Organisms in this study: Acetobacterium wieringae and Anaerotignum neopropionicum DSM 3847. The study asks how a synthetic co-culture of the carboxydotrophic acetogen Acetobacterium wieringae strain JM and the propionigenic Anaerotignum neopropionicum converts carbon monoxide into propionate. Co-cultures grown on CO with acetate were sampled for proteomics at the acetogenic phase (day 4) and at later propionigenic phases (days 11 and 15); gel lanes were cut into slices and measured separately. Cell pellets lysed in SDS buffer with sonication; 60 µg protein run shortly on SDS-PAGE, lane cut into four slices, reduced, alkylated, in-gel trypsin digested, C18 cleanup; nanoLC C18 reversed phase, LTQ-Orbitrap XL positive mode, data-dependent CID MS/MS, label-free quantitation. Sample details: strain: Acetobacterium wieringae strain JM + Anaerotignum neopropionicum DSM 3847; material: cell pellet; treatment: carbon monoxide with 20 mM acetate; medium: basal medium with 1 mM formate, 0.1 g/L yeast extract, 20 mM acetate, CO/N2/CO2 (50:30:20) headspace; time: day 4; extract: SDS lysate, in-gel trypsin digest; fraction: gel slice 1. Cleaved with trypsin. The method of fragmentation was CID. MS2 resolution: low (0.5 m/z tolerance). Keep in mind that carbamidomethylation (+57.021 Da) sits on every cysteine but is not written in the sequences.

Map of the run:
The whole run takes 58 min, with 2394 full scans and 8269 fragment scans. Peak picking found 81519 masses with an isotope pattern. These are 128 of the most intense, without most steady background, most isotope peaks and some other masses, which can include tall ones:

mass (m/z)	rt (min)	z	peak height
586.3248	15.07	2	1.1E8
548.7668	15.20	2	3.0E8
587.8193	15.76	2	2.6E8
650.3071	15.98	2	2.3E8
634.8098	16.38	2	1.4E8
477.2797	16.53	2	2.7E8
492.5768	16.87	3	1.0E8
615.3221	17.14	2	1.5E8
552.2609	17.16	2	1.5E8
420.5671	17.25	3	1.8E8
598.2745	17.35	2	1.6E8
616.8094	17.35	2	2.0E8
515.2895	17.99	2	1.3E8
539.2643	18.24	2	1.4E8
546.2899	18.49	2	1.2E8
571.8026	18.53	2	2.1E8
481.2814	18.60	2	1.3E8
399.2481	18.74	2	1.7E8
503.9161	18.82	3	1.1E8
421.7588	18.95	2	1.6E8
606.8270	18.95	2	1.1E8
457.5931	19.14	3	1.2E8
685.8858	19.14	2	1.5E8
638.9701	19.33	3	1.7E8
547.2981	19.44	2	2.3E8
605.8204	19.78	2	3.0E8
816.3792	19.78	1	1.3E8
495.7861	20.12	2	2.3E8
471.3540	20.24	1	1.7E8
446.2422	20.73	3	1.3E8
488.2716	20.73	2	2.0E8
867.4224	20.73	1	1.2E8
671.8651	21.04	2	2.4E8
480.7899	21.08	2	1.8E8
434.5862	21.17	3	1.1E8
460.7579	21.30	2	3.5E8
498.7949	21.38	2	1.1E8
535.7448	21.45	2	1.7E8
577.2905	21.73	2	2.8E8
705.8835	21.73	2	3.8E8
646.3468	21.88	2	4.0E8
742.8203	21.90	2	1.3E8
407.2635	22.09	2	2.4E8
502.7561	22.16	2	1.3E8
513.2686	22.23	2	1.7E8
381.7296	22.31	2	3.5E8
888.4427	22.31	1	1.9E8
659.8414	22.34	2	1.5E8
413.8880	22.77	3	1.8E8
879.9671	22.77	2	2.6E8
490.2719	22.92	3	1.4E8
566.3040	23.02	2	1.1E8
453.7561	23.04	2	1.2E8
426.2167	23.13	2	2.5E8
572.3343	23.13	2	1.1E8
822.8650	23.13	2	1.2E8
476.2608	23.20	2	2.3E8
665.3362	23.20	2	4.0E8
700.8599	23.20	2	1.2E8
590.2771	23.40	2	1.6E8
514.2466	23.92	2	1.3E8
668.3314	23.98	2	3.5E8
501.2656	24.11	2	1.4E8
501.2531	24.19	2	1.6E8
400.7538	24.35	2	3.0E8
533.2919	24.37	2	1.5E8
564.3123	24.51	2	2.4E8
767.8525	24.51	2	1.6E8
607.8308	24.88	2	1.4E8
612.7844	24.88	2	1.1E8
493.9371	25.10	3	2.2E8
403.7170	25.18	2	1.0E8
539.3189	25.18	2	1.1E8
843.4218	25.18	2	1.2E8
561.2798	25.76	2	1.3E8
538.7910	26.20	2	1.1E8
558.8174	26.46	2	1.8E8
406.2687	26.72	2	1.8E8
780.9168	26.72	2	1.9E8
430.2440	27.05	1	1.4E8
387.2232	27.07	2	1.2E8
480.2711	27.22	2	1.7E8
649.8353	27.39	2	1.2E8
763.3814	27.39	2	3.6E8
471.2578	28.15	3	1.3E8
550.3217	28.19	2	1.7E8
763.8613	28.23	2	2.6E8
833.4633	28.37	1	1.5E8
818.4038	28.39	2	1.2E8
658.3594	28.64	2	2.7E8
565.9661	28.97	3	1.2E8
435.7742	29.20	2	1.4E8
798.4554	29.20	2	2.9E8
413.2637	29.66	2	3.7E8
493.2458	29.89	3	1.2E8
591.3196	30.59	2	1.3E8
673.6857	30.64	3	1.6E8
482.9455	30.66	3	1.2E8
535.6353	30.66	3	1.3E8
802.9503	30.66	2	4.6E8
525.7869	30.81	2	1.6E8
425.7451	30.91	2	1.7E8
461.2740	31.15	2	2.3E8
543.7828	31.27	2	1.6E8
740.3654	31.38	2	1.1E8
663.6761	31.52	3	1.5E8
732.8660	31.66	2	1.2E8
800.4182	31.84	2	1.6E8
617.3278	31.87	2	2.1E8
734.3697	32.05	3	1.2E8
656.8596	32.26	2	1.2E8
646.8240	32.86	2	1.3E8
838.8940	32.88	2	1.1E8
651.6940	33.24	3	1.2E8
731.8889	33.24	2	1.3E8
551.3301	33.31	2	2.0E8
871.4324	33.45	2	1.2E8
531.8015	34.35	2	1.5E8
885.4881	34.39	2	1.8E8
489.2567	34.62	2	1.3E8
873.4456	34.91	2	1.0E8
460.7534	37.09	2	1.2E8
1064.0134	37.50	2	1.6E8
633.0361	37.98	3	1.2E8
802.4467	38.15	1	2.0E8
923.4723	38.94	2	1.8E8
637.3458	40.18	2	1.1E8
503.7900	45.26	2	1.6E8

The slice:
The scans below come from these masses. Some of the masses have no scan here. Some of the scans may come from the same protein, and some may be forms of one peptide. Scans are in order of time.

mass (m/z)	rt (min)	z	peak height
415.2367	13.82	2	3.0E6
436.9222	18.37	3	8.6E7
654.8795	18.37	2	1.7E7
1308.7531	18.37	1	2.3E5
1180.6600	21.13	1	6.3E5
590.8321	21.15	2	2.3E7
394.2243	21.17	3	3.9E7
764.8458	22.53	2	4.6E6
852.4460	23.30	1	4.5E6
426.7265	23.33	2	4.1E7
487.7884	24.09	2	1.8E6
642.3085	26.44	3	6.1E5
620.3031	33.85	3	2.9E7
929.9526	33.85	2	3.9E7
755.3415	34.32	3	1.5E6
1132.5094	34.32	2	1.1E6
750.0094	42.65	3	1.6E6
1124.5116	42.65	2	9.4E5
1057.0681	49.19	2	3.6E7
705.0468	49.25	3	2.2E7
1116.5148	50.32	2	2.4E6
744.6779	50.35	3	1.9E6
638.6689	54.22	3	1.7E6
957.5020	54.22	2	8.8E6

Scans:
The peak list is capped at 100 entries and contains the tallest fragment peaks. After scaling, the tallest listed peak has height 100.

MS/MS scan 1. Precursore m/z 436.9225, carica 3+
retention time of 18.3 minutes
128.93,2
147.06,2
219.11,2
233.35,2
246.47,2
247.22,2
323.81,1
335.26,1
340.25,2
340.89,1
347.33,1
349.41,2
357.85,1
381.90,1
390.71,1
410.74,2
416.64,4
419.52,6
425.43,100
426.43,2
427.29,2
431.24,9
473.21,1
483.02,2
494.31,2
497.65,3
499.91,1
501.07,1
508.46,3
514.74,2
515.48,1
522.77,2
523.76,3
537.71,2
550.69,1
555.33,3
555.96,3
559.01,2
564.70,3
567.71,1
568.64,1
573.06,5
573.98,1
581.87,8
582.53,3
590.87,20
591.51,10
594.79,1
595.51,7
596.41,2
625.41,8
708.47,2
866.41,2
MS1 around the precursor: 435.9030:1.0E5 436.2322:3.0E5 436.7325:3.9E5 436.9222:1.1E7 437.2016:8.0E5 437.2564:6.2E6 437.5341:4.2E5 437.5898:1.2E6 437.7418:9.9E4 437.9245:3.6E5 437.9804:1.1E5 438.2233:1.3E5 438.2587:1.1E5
Peak assignments: 147.06 (y1 +K); 494.31 (y4 +FTV); 595.51 (y5 +T); 708.47 (y6 +L); 555.33 (y10++); 590.87 (y11++ +A); 581.87 (b11++ or y11-H2O++); 431.24 (parent-H2O+++); 596.41 (y5 M+1)
Top candidate: KADKGTLTFTVK
Probability correct: 99%
Source protein: Copper amine oxidase-like N-terminal domain-containing protein (CLNEO_01590, A0A136WHZ4, Anaerotignum neopropionicum)

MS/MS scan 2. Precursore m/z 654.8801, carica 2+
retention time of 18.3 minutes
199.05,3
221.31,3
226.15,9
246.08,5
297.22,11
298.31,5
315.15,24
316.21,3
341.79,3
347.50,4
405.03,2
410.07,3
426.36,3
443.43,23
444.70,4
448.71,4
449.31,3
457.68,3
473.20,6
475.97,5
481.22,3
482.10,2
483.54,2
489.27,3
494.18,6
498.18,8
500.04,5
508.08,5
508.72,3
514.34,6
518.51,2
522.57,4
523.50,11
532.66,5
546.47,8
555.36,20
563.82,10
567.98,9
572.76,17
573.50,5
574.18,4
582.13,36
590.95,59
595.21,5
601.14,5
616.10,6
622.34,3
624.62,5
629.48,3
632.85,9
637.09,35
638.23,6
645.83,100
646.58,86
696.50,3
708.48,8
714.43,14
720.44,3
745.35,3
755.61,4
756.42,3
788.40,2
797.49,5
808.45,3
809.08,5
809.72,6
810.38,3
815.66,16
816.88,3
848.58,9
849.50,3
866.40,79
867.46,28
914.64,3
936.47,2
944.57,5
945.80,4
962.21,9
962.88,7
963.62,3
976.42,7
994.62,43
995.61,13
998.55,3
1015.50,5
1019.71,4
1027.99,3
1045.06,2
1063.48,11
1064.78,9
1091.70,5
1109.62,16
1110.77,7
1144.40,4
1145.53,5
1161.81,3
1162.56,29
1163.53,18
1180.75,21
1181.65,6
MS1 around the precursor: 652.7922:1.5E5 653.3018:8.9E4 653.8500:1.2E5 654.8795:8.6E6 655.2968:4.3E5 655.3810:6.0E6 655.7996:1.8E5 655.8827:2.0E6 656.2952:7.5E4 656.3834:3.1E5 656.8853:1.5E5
The same neutral mass as scan 1, at another charge and at about the same time. Shared peaks include scan 1's y4, y5, y6, y10++ and y11++.
Peak assignments: 246.08 (y2 +VK); 494.18 (y4 +FT); 595.21 (y5 +T); 708.48 (y6 +L); 866.40 (y8 +GT); 994.62 (y9 +K); 1109.62 (y10 +D); 555.36 (y10++); 1180.75 (y11 +A); 590.95 (y11++); 315.15 (b3 +KAD); 443.43 (b4 +K); 714.43 (b7 +GTL); 815.66 (b8 +T); 1063.48 (b10 +FT); 1162.56 (b11 +V); 848.58 (y8-H2O); 1091.70 (y10-H2O); 297.22 (b3-H2O); 426.36 (b4-NH3); 696.50 (b7-H2O); 797.49 (b8-H2O); 944.57 (b9-H2O); 1145.53 (b11-NH3); 582.13 (b11++ or y11-H2O++); 645.83 (parent-H2O++); 867.46 (y8 M+1); 995.61 (y9 M+1); 1110.77 (y10 M+1); 1163.53 (b11 M+1); 1181.65 (y11 M+1)
Top candidate: KADKGTLTFTVK
Probability correct: 99%
Source protein: Copper amine oxidase-like N-terminal domain-containing protein (CLNEO_01590, A0A136WHZ4, Anaerotignum neopropionicum)

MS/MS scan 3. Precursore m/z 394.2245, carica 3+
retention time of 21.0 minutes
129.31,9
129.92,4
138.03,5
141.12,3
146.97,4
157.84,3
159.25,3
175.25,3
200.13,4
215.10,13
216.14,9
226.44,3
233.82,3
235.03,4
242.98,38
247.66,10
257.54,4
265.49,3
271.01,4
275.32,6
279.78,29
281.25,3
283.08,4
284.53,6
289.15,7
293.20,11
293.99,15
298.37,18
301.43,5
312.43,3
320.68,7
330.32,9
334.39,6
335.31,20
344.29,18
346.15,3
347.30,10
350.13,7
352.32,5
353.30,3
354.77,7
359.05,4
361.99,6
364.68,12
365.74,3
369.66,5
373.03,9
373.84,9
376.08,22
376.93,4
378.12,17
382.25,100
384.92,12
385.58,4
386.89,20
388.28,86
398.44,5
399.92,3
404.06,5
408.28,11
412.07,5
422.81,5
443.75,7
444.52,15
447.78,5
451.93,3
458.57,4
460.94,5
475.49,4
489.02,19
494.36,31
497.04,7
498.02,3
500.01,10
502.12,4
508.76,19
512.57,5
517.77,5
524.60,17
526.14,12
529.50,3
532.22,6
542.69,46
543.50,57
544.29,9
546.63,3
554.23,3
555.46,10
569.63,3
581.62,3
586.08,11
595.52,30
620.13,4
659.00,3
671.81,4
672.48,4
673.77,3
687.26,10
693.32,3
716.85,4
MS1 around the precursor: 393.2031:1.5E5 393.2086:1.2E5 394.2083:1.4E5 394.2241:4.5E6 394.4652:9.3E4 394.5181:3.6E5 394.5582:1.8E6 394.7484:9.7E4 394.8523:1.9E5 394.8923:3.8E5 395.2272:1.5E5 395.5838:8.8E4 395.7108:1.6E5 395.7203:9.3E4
Relative to scan 2, this peptide measures about 128.09 Da lighter. Recurring here: that scan's y4, y5 and y10++. Moved by the same mass: that scan's b8 to 687.26 (b7 here).
Peak assignments: 347.30 (y3 +TVK); 494.36 (y4 +F); 247.66 (y4++); 595.52 (y5 +T); 298.37 (y5++); 555.46 (y10++); 293.99 (b6++); 687.26 (b7 +T); 335.31 (b7-H2O++); 344.29 (b7++ or a4); 388.28 (parent-H2O+++)
Top candidate: ADKGTLTFTVK
Probability correct: 99%
Source protein: Copper amine oxidase-like N-terminal domain-containing protein (CLNEO_01590, A0A136WHZ4, Anaerotignum neopropionicum)

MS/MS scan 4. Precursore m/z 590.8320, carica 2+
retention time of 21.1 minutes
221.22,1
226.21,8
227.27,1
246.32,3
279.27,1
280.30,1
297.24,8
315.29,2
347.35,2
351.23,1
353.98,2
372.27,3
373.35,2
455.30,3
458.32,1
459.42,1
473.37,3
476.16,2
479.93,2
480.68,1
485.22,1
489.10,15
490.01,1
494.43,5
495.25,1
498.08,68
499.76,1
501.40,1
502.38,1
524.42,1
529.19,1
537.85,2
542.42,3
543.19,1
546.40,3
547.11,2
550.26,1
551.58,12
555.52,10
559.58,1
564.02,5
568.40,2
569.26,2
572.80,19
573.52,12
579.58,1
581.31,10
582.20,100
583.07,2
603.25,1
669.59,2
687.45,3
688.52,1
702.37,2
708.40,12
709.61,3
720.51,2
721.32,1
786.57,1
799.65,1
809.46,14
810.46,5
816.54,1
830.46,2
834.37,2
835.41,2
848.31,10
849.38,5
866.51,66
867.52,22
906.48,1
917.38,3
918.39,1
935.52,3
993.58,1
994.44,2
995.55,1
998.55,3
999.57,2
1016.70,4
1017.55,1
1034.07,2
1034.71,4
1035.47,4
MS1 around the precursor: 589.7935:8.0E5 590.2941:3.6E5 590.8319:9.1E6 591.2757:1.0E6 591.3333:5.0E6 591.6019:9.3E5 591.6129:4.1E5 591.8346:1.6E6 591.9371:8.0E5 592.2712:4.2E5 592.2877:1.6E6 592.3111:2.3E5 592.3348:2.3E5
Same neutral mass as scan 3, in a different charge state and at about the same time. Recurring here: scan 3's b7, y4 and y10++.
Peak assignments: 246.32 (y2 +VK); 494.43 (y4 +FT); 708.40 (y6 +LT); 809.46 (y7 +T); 866.51 (y8 +G); 498.08 (y9++ +K); 555.52 (y10++ +D); 372.27 (b4); 473.37 (b5 +T); 687.45 (b7 +LT); 935.52 (b9 +FT); 1034.71 (b10 +V); 489.10 (y9-H2O++); 297.24 (b3-H2O); 455.30 (b5-H2O); 568.40 (b6-H2O); 669.59 (b7-H2O); 1016.70 (b10-H2O); 582.20 (parent-H2O++); 495.25 (y4 M+1); 688.52 (b7 M+1); 810.46 (y7 M+1); 867.52 (y8 M+1)
Top candidate: ADKGTLTFTVK
Probability correct: 99%
Source protein: Copper amine oxidase-like N-terminal domain-containing protein (CLNEO_01590, A0A136WHZ4, Anaerotignum neopropionicum)

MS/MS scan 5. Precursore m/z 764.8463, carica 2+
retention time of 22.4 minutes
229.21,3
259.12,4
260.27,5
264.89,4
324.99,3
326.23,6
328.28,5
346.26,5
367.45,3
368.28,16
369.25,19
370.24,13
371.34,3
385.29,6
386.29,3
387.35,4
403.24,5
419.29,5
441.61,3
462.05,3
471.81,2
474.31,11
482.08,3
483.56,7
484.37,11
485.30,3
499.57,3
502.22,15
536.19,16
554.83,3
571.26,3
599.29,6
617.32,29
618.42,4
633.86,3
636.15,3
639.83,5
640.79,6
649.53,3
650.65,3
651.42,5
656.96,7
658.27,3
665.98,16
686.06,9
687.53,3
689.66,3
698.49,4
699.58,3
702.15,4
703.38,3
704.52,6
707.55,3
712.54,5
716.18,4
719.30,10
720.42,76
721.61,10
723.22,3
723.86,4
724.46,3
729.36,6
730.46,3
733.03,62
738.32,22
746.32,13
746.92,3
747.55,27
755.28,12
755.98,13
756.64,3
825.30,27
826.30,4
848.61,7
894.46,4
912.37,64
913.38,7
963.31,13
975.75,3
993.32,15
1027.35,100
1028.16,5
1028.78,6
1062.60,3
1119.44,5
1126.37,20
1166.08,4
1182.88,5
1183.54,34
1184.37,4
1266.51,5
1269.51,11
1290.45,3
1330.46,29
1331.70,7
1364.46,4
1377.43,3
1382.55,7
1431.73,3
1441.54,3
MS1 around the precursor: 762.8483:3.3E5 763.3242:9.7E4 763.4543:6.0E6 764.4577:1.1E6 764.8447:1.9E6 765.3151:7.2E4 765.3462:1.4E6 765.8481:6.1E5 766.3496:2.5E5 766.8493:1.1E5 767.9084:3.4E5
Peak assignments: 260.27 (y2 +LK); 536.19 (y4 +M[+15.9949]E); 738.32 (y6 +SD); 825.30 (y7 +S); 912.37 (y8 +S); 1027.35 (y9 +D); 1126.37 (y10 +V); 1183.54 (y11 +G); 1330.46 (y12 +F); 665.98 (y12++); 346.26 (b3 +PTF); 403.24 (b4 +G); 502.22 (b5 +V); 617.32 (b6 +D); 993.32 (b10); 1269.51 (b12 +M[+15.9949]E); 1382.55 (b13 +L); 599.29 (b6-H2O); 1364.46 (b13-H2O); 474.31 (a5); 755.98 (parent-H2O++); 618.42 (b6 M+1); 826.30 (y7 M+1); 913.38 (y8 M+1); 1028.16 (y9 M+1); 1184.37 (y11 M+1)
Top candidate: PTFGVDSSSDM[+15.9949]ELK
Probability correct: 99%
Source protein: Copper amine oxidase-like N-terminal domain-containing protein (CLNEO_01590, A0A136WHZ4, Anaerotignum neopropionicum)

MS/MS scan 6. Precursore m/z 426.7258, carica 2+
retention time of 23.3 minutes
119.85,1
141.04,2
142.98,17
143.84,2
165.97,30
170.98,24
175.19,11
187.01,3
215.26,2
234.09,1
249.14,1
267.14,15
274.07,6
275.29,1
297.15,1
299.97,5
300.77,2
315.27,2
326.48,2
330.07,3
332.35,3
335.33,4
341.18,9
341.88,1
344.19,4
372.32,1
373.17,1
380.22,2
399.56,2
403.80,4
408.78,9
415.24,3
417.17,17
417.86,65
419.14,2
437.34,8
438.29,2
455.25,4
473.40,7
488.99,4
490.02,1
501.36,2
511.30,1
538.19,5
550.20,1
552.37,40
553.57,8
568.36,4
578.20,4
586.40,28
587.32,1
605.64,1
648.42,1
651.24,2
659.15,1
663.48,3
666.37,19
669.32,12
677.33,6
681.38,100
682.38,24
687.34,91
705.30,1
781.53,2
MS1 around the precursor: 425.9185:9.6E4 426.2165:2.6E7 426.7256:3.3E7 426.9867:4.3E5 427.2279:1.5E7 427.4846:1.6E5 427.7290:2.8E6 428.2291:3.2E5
Relative to scan 4, this peptide measures about 328.21 Da lighter. The peaks in common include that scan's b5 and b7. Shifted by that mass: that scan's y4 to 165.97 (y1 here), y6 to 380.22 (y3 here), y8 to 538.19 (y5 here).
Peak assignments: 165.97 (y1 +F); 267.14 (y2 +T); 380.22 (y3 +L); 538.19 (y5 +GT); 666.37 (y6 +K); 781.53 (y7 +D); 187.01 (b2 +AD); 315.27 (b3 +K); 473.40 (b5 +GT); 586.40 (b6 +L); 687.34 (b7 +T); 455.25 (b5-H2O); 568.36 (b6-H2O); 669.32 (b7-H2O); 417.86 (parent-H2O++); 587.32 (b6 M+1)
Top candidate: ADKGTLTF
Probability correct: 99%
Source protein: Copper amine oxidase-like N-terminal domain-containing protein (CLNEO_01590, A0A136WHZ4, Anaerotignum neopropionicum)

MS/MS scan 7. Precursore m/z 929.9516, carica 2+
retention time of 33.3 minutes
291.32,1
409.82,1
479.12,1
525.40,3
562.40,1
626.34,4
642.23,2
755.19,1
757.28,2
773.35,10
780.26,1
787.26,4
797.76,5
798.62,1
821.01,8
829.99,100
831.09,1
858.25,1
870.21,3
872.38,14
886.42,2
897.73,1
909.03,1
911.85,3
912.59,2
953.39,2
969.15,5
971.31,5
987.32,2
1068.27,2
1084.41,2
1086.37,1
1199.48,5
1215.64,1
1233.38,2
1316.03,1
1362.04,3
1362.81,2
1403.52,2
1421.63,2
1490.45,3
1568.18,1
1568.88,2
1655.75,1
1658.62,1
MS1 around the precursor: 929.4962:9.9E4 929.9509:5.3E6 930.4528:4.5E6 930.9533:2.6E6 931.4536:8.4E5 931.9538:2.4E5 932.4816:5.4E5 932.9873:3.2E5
Peak assignments: 525.40 (y5); 626.34 (y6 +T); 773.35 (y7 +M[+15.9949]); 872.38 (y8 +V); 971.31 (y9 +V); 1199.48 (y11 +DL); 1490.45 (y14 +GAY); 829.99 (y16++ +PA); 1233.38 (b12); 1421.63 (b14 +TS); 1568.88 (b15 +M[+15.9949]); 1655.75 (b16 +S); 821.01 (y16-H2O++); 870.21 (b9-H2O)
Top candidate: SIPAGAYDLVVM[+15.9949]TSM[+15.9949]SGK
Probability correct: 99%
Source protein: Copper amine oxidase-like N-terminal domain-containing protein (CLNEO_01590, A0A136WHZ4, Anaerotignum neopropionicum)

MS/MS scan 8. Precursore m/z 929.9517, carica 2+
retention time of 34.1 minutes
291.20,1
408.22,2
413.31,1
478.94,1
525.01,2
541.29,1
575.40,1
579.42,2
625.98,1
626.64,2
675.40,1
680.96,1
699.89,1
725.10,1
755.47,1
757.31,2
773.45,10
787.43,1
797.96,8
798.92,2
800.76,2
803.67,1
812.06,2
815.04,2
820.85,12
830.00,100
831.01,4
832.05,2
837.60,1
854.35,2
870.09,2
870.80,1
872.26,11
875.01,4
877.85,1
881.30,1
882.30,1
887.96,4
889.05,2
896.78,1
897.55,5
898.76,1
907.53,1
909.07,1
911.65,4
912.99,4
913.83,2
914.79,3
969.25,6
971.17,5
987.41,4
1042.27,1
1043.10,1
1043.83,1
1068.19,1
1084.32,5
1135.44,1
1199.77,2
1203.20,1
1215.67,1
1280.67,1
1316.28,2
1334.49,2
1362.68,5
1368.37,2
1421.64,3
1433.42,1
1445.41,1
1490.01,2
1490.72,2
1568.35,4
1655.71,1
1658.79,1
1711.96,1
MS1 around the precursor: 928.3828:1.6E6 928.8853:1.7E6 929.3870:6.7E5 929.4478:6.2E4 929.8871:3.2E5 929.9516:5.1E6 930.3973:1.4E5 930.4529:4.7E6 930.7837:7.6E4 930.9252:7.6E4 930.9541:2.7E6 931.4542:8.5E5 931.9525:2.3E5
The same precursor as scan 7. The peaks in common include that scan's b14, y5, y7, y8, y9 and y16++.
Peak assignments: 525.01 (y5); 773.45 (y7 +M[+15.9949]T); 872.26 (y8 +V); 971.17 (y9 +V); 1084.32 (y10 +L); 1362.68 (y12 +YD); 830.00 (y16++); 987.41 (b10); 1421.64 (b14); 820.85 (y16-H2O++); 408.22 (b5-H2O); 969.25 (b10-H2O)
Top candidate: SIPAGAYDLVVM[+15.9949]TSM[+15.9949]SGK
Probability correct: 99%
Source protein: Copper amine oxidase-like N-terminal domain-containing protein (CLNEO_01590, A0A136WHZ4, Anaerotignum neopropionicum)

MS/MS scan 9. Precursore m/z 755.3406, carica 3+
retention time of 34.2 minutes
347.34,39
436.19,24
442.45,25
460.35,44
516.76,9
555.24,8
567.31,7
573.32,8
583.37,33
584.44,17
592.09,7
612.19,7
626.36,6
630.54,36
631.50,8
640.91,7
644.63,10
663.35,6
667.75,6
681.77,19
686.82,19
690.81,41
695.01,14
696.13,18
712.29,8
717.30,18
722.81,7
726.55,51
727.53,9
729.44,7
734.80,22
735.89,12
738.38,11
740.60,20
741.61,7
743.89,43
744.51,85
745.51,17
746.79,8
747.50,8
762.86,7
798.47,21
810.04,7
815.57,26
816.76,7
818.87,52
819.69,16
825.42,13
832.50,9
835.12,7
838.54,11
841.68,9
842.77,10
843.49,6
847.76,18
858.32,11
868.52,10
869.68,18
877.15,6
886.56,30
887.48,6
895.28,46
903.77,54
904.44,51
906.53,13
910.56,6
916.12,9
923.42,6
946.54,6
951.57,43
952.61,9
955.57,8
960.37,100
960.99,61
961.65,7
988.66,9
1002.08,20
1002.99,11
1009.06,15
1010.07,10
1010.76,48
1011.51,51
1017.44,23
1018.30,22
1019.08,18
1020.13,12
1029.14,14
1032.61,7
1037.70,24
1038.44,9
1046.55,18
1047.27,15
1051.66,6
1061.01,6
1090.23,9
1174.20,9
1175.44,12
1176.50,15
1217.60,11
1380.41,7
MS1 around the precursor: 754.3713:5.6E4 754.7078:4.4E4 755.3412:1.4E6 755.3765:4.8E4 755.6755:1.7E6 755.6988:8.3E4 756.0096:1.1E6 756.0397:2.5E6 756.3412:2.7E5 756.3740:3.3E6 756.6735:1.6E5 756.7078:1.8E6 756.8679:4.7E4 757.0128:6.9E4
Peak assignments: 436.19 (y3 +M[+15.9949]NR); 583.37 (y4 +F); 825.42 (y6 +EL); 644.63 (y10++); 695.01 (y11++ +T); 1017.44 (y18++); 841.68 (b16++); 988.66 (b18++ +FM[+15.9949]); 858.32 (b9-H2O); 832.50 (b16-H2O++); 584.44 (y4 M+1)
Top candidate: TESDSAATITISDM[+15.9949]ELFM[+15.9949]NR
Probability correct: 90%
Source protein: Copper amine oxidase-like N-terminal domain-containing protein (CLNEO_01590, A0A136WHZ4, Anaerotignum neopropionicum)

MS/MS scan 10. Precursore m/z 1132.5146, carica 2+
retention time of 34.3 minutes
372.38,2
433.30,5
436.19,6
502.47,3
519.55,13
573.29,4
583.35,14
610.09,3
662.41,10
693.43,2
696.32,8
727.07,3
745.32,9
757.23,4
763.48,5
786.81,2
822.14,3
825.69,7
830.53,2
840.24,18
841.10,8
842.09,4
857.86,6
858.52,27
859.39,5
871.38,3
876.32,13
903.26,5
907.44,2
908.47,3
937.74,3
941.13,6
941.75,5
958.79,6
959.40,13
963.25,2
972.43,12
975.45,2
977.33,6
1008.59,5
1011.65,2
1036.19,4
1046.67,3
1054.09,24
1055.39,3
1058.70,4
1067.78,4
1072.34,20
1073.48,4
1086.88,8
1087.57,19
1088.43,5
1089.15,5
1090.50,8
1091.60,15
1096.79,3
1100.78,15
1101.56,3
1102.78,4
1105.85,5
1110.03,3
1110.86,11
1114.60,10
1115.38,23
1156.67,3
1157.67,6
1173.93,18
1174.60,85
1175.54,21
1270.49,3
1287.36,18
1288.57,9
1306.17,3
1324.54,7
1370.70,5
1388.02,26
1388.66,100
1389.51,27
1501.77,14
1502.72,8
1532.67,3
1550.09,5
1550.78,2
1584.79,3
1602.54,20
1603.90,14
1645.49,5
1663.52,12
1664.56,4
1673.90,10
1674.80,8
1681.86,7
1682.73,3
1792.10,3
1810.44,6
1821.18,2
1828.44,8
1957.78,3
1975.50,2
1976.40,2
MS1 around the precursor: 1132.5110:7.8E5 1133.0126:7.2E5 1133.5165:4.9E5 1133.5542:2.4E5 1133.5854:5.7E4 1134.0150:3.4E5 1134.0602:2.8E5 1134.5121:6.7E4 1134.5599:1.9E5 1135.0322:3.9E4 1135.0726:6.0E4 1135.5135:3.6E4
Peak assignments: 436.19 (y3 +M[+15.9949]NR); 583.35 (y4 +F); 696.32 (y5 +L); 972.43 (y7 +M[+15.9949]E); 1087.57 (y8 +D); 1174.60 (y9 +S); 1287.36 (y10 +I); 1388.66 (y11 +T); 1501.77 (y12 +I); 1602.54 (y13 +T); 1673.90 (y14 +A); 433.30 (b4); 662.41 (b7 +SAA); 763.48 (b8 +T); 876.32 (b9 +I); 977.33 (b10 +T); 1090.50 (b11 +I); 1681.86 (b16); 1270.49 (y10-NH3); 1370.70 (y11-H2O); 1584.79 (y13-H2O); 573.29 (b6-H2O); 745.32 (b8-H2O); 858.52 (b9-H2O); 959.40 (b10-H2O); 1550.78 (b15-H2O); 1957.78 (b18-H2O); 859.39 (b9-H2O M+1); 1088.43 (y8 M+1); 1175.54 (y9 M+1); 1389.51 (y11 M+1); 1502.72 (y12 M+1); 1674.80 (y14 M+1); 1682.73 (b16 M+1)
Top candidate: TESDSAATITISDM[+15.9949]ELFM[+15.9949]NR
Probability correct: 99%
Source protein: Copper amine oxidase-like N-terminal domain-containing protein (CLNEO_01590, A0A136WHZ4, Anaerotignum neopropionicum)

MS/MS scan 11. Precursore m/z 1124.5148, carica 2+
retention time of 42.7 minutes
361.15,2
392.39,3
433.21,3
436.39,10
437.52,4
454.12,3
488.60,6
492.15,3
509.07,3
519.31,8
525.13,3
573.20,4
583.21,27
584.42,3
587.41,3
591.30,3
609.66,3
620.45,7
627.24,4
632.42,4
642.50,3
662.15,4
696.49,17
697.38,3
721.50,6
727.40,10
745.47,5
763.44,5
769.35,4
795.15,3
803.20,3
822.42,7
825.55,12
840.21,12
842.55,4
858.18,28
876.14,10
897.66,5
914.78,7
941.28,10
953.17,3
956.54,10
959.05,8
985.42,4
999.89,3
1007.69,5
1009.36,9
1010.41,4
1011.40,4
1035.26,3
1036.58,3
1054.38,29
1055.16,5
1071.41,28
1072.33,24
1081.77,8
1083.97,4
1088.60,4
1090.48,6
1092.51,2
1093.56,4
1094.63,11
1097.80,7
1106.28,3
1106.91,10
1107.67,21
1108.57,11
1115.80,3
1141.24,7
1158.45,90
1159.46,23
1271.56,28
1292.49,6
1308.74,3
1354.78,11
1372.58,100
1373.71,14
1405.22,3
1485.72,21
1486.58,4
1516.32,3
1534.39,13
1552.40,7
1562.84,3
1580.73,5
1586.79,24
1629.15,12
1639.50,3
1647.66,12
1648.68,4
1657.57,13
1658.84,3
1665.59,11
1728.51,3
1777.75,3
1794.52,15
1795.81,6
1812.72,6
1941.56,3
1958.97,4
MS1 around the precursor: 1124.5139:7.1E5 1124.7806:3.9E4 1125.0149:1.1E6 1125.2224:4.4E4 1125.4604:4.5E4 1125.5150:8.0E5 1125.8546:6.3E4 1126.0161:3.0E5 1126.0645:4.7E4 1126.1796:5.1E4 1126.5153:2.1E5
Against scan 9, the neutral mass is about 15.98 Da lighter. The peaks in common include that scan's y3, y4 and y6. Moved by the same mass, divided by the ion's charge: scan 9's y18++ to 1009.36.
Peak assignments: 436.39 (y3 +M[+15.9949]NR); 583.21 (y4 +F); 696.49 (y5 +L); 825.55 (y6 +E); 956.54 (y7 +M); 1071.41 (y8 +D); 1158.45 (y9 +S); 1271.56 (y10 +I); 1372.58 (y11 +T); 1485.72 (y12 +I); 1586.79 (y13 +T); 1657.57 (y14 +A); 1009.36 (y18++); 433.21 (b4); 591.30 (b6 +SA); 662.15 (b7 +A); 763.44 (b8 +T); 876.14 (b9 +I); 1090.48 (b11 +TI); 1292.49 (b13 +SD); 1665.59 (b16 +MEL); 1812.72 (b17 +F); 1054.38 (y8-NH3); 573.20 (b6-H2O); 858.18 (b9-H2O); 1647.66 (b16-H2O); 492.15 (a5); 437.52 (y3 M+1); 697.38 (y5 M+1); 1072.33 (y8 M+1); 1373.71 (y11 M+1); 1486.58 (y12 M+1); 1648.68 (b16-H2O M+1)
Top candidate: TESDSAATITISDMELFM[+15.9949]NR
Probability correct: 99%
Source protein: Copper amine oxidase-like N-terminal domain-containing protein (CLNEO_01590, A0A136WHZ4, Anaerotignum neopropionicum)

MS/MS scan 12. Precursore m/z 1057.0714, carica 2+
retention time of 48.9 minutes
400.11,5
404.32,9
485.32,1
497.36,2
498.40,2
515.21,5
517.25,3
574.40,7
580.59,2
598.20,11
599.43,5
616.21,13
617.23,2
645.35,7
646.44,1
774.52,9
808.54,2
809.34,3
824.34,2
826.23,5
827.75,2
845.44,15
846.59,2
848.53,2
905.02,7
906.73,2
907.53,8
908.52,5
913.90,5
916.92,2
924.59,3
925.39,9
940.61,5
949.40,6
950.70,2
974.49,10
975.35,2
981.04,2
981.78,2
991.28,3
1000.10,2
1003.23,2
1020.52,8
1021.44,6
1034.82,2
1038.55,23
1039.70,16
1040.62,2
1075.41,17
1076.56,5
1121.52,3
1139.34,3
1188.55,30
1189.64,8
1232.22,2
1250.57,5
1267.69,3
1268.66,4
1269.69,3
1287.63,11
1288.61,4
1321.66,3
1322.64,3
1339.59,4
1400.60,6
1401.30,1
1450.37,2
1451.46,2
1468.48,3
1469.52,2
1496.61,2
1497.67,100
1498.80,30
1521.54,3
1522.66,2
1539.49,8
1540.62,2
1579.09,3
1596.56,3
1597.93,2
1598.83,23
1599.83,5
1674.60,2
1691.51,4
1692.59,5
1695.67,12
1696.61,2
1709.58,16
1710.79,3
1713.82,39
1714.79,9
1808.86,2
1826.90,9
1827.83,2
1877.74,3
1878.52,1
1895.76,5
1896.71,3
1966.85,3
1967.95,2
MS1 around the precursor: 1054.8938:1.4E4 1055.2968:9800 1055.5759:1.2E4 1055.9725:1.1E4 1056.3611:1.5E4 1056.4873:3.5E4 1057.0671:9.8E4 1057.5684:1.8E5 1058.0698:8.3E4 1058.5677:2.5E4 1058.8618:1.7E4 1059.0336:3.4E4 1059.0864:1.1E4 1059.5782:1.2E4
Peak assignments: 404.32 (y3 +WAK); 517.25 (y4 +L); 574.40 (y5 +G); 645.35 (y6 +A); 774.52 (y7 +E); 845.44 (y8 +A); 974.49 (y9 +E); 1075.41 (y10 +T); 1188.55 (y11 +I); 1287.63 (y12 +V); 1400.60 (y13 +I); 1497.67 (y14 +P); 1598.83 (y15 +T); 1713.82 (y16 +D); 1826.90 (y17 +I); 913.90 (y17++); 949.40 (y18++ +A); 400.11 (b4); 515.21 (b5 +D); 616.21 (b6 +T); 826.23 (b8 +PI); 925.39 (b9 +V); 1038.55 (b10 +I); 1268.66 (b12 +TE); 1339.59 (b13 +A); 1539.49 (b15 +EA); 1596.56 (b16 +G); 1709.58 (b17 +L); 1895.76 (b18 +W); 1966.85 (b19 +A); 1695.67 (y16-H2O); 1808.86 (y17-H2O); 598.20 (b6-H2O); 808.54 (b8-H2O); 809.34 (b8-NH3); 907.53 (b9-H2O); 1020.52 (b10-H2O); 1121.52 (b11-H2O); 1250.57 (b12-H2O); 1321.66 (b13-H2O); 617.23 (b6 M+1); 646.44 (y6 M+1); 846.59 (y8 M+1); 975.35 (y9 M+1); 1039.70 (b10 M+1); 1076.56 (y10 M+1); 1189.64 (y11 M+1); 1288.61 (y12 M+1); 1498.80 (y14 M+1); 1540.62 (b15 M+1); 1599.83 (y15 M+1); 1696.61 (y16-H2O M+1); 1714.79 (y16 M+1); 1827.83 (y17 M+1); 1896.71 (b18 M+1); 1967.95 (b19 M+1)
Top candidate: NTAIDTPIVITEAEAGLWAK
Probability correct: 90%
Source protein: Copper amine oxidase-like N-terminal domain-containing protein (CLNEO_01590, A0A136WHZ4, Anaerotignum neopropionicum)

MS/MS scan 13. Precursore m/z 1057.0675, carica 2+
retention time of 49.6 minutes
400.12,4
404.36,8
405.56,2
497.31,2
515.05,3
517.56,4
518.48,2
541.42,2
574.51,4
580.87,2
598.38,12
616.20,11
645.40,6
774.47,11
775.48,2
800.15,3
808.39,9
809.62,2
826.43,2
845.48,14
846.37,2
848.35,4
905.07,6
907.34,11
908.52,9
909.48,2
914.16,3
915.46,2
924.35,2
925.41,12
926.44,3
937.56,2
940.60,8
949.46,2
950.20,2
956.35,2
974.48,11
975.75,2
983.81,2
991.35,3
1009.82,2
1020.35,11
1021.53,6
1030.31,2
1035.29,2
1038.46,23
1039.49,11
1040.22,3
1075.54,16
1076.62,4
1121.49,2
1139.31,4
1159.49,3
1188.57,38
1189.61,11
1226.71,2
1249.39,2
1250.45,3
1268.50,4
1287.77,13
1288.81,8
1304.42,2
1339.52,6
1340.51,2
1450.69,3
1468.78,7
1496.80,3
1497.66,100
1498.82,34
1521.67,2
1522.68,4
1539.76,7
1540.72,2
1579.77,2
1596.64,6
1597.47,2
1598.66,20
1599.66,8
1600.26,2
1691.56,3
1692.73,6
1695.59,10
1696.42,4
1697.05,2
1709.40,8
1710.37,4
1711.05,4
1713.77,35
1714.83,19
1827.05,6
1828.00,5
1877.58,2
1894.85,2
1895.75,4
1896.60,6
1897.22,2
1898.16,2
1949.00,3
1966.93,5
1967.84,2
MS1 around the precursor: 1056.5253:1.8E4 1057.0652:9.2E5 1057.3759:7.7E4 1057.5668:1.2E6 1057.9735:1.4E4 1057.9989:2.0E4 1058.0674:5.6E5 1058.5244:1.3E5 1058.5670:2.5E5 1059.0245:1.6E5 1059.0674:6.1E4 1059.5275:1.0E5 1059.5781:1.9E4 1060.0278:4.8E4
Same precursor as scan 12. Shared peaks include that scan's y11, y12, y14, y15, y16, y17, y17++ and y18++.
Peak assignments: 404.36 (y3 +WAK); 574.51 (y5 +GL); 645.40 (y6 +A); 774.47 (y7 +E); 845.48 (y8 +A); 974.48 (y9 +E); 1075.54 (y10 +T); 1188.57 (y11 +I); 1287.77 (y12 +V); 1497.66 (y14 +PI); 1598.66 (y15 +T); 800.15 (y15++); 1713.77 (y16 +D); 1827.05 (y17 +I); 914.16 (y17++); 949.46 (y18++ +A); 400.12 (b4); 515.05 (b5 +D); 616.20 (b6 +T); 925.41 (b9 +PIV); 1038.46 (b10 +I); 1268.50 (b12 +TE); 1339.52 (b13 +A); 1468.78 (b14 +E); 1539.76 (b15 +A); 1596.64 (b16 +G); 1895.75 (b18 +LW); 1966.93 (b19 +A); 940.60 (y18-H2O++); 497.31 (b5-H2O); 598.38 (b6-H2O); 808.39 (b8-H2O); 907.34 (b9-H2O); 1020.35 (b10-H2O); 1121.49 (b11-H2O); 1250.45 (b12-H2O); 1450.69 (b14-H2O); 1521.67 (b15-H2O); 1522.68 (b15-NH3); 1579.77 (b16-NH3); 1692.73 (b17-NH3); 1949.00 (b19-H2O); 405.56 (y3 M+1); 775.48 (y7 M+1); 846.37 (y8 M+1); 926.44 (b9 M+1); 1039.49 (b10 M+1); 1076.62 (y10 M+1); 1189.61 (y11 M+1); 1288.81 (y12 M+1); 1340.51 (b13 M+1); 1498.82 (y14 M+1); 1540.72 (b15 M+1); 1597.47 (b16 M+1); 1599.66 (y15 M+1); 1714.83 (y16 M+1); 1828.00 (y17 M+1); 1896.60 (b18 M+1); 1967.84 (b19 M+1)
Top candidate: NTAIDTPIVITEAEAGLWAK
Probability correct: 99%
Source protein: Copper amine oxidase-like N-terminal domain-containing protein (CLNEO_01590, A0A136WHZ4, Anaerotignum neopropionicum)

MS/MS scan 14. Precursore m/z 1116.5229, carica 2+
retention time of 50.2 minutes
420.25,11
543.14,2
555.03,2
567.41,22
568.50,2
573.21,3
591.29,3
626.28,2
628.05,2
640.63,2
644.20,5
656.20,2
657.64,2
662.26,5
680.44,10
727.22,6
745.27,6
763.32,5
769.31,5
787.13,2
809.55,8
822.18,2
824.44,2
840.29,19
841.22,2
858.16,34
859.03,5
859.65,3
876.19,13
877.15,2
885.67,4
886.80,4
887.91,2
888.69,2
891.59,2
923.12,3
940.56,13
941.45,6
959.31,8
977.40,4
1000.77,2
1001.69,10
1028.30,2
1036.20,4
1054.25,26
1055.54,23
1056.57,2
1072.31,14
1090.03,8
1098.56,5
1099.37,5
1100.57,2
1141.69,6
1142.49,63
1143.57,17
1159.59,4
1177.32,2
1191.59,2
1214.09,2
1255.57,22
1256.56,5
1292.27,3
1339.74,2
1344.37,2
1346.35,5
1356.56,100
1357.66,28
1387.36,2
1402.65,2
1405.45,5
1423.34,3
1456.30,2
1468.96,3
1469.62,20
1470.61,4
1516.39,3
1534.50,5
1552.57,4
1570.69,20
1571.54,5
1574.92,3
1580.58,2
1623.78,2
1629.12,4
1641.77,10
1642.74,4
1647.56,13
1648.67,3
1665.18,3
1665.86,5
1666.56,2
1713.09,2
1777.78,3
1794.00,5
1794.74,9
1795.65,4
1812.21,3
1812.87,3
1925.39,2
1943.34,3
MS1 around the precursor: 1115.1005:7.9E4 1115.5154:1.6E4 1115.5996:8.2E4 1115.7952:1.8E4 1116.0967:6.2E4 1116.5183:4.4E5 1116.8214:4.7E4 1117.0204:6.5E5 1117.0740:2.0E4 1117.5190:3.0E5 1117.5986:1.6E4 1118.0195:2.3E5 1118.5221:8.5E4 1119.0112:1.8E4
Against scan 11, the neutral mass is about 15.98 Da lighter. Shared peaks include scan 11's b6, b8, b9, b16 and b17. Shifted by that mass: scan 11's y3 to 420.25, y4 to 567.41, y5 to 680.44, y6 to 809.55, y7 to 940.56.
Peak assignments: 420.25 (y3 +MNR); 567.41 (y4 +F); 680.44 (y5 +L); 809.55 (y6 +E); 940.56 (y7 +M); 1055.54 (y8 +D); 1142.49 (y9 +S); 1255.57 (y10 +I); 1356.56 (y11 +T); 1469.62 (y12 +I); 1570.69 (y13 +T); 1641.77 (y14 +A); 1001.69 (y18++); 591.29 (b6); 763.32 (b8 +AT); 876.19 (b9 +I); 977.40 (b10 +T); 1552.57 (b15); 1665.86 (b16 +L); 1812.87 (b17 +F); 1339.74 (y11-NH3); 1623.78 (y14-H2O); 573.21 (b6-H2O); 644.20 (b7-H2O); 745.27 (b8-H2O); 858.16 (b9-H2O); 959.31 (b10-H2O); 1159.59 (b12-H2O); 1647.56 (b16-H2O); 1794.74 (b17-H2O); 568.50 (y4 M+1); 859.03 (b9-H2O M+1); 877.15 (b9 M+1); 941.45 (y7 M+1); 1056.57 (y8 M+1); 1143.57 (y9 M+1); 1256.56 (y10 M+1); 1357.66 (y11 M+1); 1470.61 (y12 M+1); 1571.54 (y13 M+1); 1642.74 (y14 M+1); 1648.67 (b16-H2O M+1); 1795.65 (b17-H2O M+1)
Top candidate: TESDSAATITISDMELFMNR
Probability correct: 90%
Source protein: Copper amine oxidase-like N-terminal domain-containing protein (CLNEO_01590, A0A136WHZ4, Anaerotignum neopropionicum)

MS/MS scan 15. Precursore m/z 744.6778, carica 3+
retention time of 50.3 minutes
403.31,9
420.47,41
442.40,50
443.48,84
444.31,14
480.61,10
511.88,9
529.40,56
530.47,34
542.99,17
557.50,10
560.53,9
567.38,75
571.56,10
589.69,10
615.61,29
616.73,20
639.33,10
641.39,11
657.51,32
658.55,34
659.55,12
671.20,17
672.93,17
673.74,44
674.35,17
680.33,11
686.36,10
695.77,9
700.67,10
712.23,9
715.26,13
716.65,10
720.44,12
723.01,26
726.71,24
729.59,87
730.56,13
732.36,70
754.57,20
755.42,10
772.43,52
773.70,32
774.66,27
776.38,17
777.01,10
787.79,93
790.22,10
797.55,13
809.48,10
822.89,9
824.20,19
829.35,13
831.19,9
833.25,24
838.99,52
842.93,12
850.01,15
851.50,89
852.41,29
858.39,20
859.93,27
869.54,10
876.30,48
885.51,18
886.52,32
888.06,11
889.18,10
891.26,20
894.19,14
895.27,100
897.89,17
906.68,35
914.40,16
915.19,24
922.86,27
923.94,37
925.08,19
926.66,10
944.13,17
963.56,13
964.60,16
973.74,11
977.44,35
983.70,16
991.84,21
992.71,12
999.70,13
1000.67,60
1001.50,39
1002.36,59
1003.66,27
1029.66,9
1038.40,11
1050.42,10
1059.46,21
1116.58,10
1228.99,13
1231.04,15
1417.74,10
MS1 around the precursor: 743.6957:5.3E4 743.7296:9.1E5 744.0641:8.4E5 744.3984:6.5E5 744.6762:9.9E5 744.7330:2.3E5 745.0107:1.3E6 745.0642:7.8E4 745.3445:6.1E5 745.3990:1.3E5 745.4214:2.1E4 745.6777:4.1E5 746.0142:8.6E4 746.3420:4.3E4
Same neutral mass as scan 14, at another charge and at about the same time. Shared peaks include that scan's b9, b10, y3, y4, y5 and y6.
Peak assignments: 420.47 (y3 +MNR); 567.38 (y4 +F); 680.33 (y5 +L); 809.48 (y6 +E); 876.30 (b9); 977.44 (b10 +T); 1029.66 (b19++); 858.39 (b9-H2O); 777.01 (b15++ or y13-H2O++)
Top candidate: TESDSAATITISDMELFMNR
Probability correct: 90%
Source protein: Copper amine oxidase-like N-terminal domain-containing protein (CLNEO_01590, A0A136WHZ4, Anaerotignum neopropionicum)

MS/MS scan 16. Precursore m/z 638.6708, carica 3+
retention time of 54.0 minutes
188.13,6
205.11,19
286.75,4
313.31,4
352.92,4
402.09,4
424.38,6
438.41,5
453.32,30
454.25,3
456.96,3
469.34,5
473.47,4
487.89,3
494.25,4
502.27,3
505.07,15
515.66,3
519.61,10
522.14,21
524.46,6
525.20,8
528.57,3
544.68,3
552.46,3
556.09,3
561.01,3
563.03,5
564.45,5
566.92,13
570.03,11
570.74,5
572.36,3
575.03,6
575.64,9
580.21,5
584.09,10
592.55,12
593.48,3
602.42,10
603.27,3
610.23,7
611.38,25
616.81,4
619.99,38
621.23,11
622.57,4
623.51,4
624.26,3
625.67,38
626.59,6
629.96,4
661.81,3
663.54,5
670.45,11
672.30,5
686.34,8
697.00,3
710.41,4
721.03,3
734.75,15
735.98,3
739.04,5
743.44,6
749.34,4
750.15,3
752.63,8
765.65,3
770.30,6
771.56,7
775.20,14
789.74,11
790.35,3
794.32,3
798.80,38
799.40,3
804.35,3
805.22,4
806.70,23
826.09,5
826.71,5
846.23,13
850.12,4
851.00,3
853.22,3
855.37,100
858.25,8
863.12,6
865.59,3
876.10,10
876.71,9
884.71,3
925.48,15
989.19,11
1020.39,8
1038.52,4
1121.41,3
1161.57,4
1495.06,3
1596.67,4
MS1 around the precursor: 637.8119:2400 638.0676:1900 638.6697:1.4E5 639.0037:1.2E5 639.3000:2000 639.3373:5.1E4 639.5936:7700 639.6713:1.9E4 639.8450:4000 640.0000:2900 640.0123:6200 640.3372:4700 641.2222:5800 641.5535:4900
Compared with scan 13, this peptide measures about 199.13 Da lighter. Recurring here: that scan's b9, b10 and b16. Shifted by that mass: scan 13's y3 to 205.11 (y1 here), y7 to 575.03 (y5 here), y9 to 775.20 (y7 here), y10 to 876.10 (y8 here), y11 to 989.19 (y9 here).
Peak assignments: 205.11 (y1 +W); 575.03 (y5); 775.20 (y7 +EA); 876.10 (y8 +T); 989.19 (y9 +I); 925.48 (b9); 1038.52 (b10 +I); 519.61 (b10++); 570.03 (b11++ +T); 670.45 (b13++ +EA); 734.75 (b14++ +E); 770.30 (b15++ +A); 1596.67 (b16 +G); 798.80 (b16++); 855.37 (b17++ +L); 858.25 (y8-H2O); 625.67 (b12-H2O++); 789.74 (b16-H2O++); 846.23 (b17-H2O++)
Top candidate: NTAIDTPIVITEAEAGLW
Probability correct: 90%
Source protein: Copper amine oxidase-like N-terminal domain-containing protein (CLNEO_01590, A0A136WHZ4, Anaerotignum neopropionicum)

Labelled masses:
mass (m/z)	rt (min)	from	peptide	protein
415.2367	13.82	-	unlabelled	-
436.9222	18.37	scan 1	KADKGTLTFTVK	Copper amine oxidase-like N-terminal domain-containing protein (A0A136WHZ4)
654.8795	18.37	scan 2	KADKGTLTFTVK	Copper amine oxidase-like N-terminal domain-containing protein (A0A136WHZ4)
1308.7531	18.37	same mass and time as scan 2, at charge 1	KADKGTLTFTVK	Copper amine oxidase-like N-terminal domain-containing protein (A0A136WHZ4)
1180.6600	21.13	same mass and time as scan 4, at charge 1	ADKGTLTFTVK	Copper amine oxidase-like N-terminal domain-containing protein (A0A136WHZ4)
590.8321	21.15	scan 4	ADKGTLTFTVK	Copper amine oxidase-like N-terminal domain-containing protein (A0A136WHZ4)
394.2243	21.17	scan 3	ADKGTLTFTVK	Copper amine oxidase-like N-terminal domain-containing protein (A0A136WHZ4)
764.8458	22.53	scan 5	PTFGVDSSSDM[+15.9949]ELK	Copper amine oxidase-like N-terminal domain-containing protein (A0A136WHZ4)
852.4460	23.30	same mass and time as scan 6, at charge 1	ADKGTLTF	Copper amine oxidase-like N-terminal domain-containing protein (A0A136WHZ4)
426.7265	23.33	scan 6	ADKGTLTF	Copper amine oxidase-like N-terminal domain-containing protein (A0A136WHZ4)
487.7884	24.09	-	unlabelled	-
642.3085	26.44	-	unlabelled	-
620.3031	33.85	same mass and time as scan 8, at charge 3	SIPAGAYDLVVM[+15.9949]TSM[+15.9949]SGK	Copper amine oxidase-like N-terminal domain-containing protein (A0A136WHZ4)
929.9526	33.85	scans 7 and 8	SIPAGAYDLVVM[+15.9949]TSM[+15.9949]SGK	Copper amine oxidase-like N-terminal domain-containing protein (A0A136WHZ4)
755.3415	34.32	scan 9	TESDSAATITISDM[+15.9949]ELFM[+15.9949]NR	Copper amine oxidase-like N-terminal domain-containing protein (A0A136WHZ4)
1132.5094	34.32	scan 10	TESDSAATITISDM[+15.9949]ELFM[+15.9949]NR	Copper amine oxidase-like N-terminal domain-containing protein (A0A136WHZ4)
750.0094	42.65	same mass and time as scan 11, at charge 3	TESDSAATITISDMELFM[+15.9949]NR	Copper amine oxidase-like N-terminal domain-containing protein (A0A136WHZ4)
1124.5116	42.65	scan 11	TESDSAATITISDMELFM[+15.9949]NR	Copper amine oxidase-like N-terminal domain-containing protein (A0A136WHZ4)
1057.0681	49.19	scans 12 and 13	NTAIDTPIVITEAEAGLWAK	Copper amine oxidase-like N-terminal domain-containing protein (A0A136WHZ4)
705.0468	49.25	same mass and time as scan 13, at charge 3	NTAIDTPIVITEAEAGLWAK	Copper amine oxidase-like N-terminal domain-containing protein (A0A136WHZ4)
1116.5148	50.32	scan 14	TESDSAATITISDMELFMNR	Copper amine oxidase-like N-terminal domain-containing protein (A0A136WHZ4)
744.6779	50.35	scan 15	TESDSAATITISDMELFMNR	Copper amine oxidase-like N-terminal domain-containing protein (A0A136WHZ4)
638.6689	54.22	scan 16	NTAIDTPIVITEAEAGLW	Copper amine oxidase-like N-terminal domain-containing protein (A0A136WHZ4)
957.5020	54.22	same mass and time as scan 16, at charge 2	NTAIDTPIVITEAEAGLW	Copper amine oxidase-like N-terminal domain-containing protein (A0A136WHZ4)

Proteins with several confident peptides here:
- Scans 1, 2, 3, 4, 5, 6, 7, 8, 9, 10, 11, 12, 13, 14, 15 and 16: 8 peptides of Copper amine oxidase-like N-terminal domain-containing protein (CLNEO_01590, A0A136WHZ4, Anaerotignum neopropionicum). These scans cover residues 521-540, 560-573 and 576-625 of its 802 residues.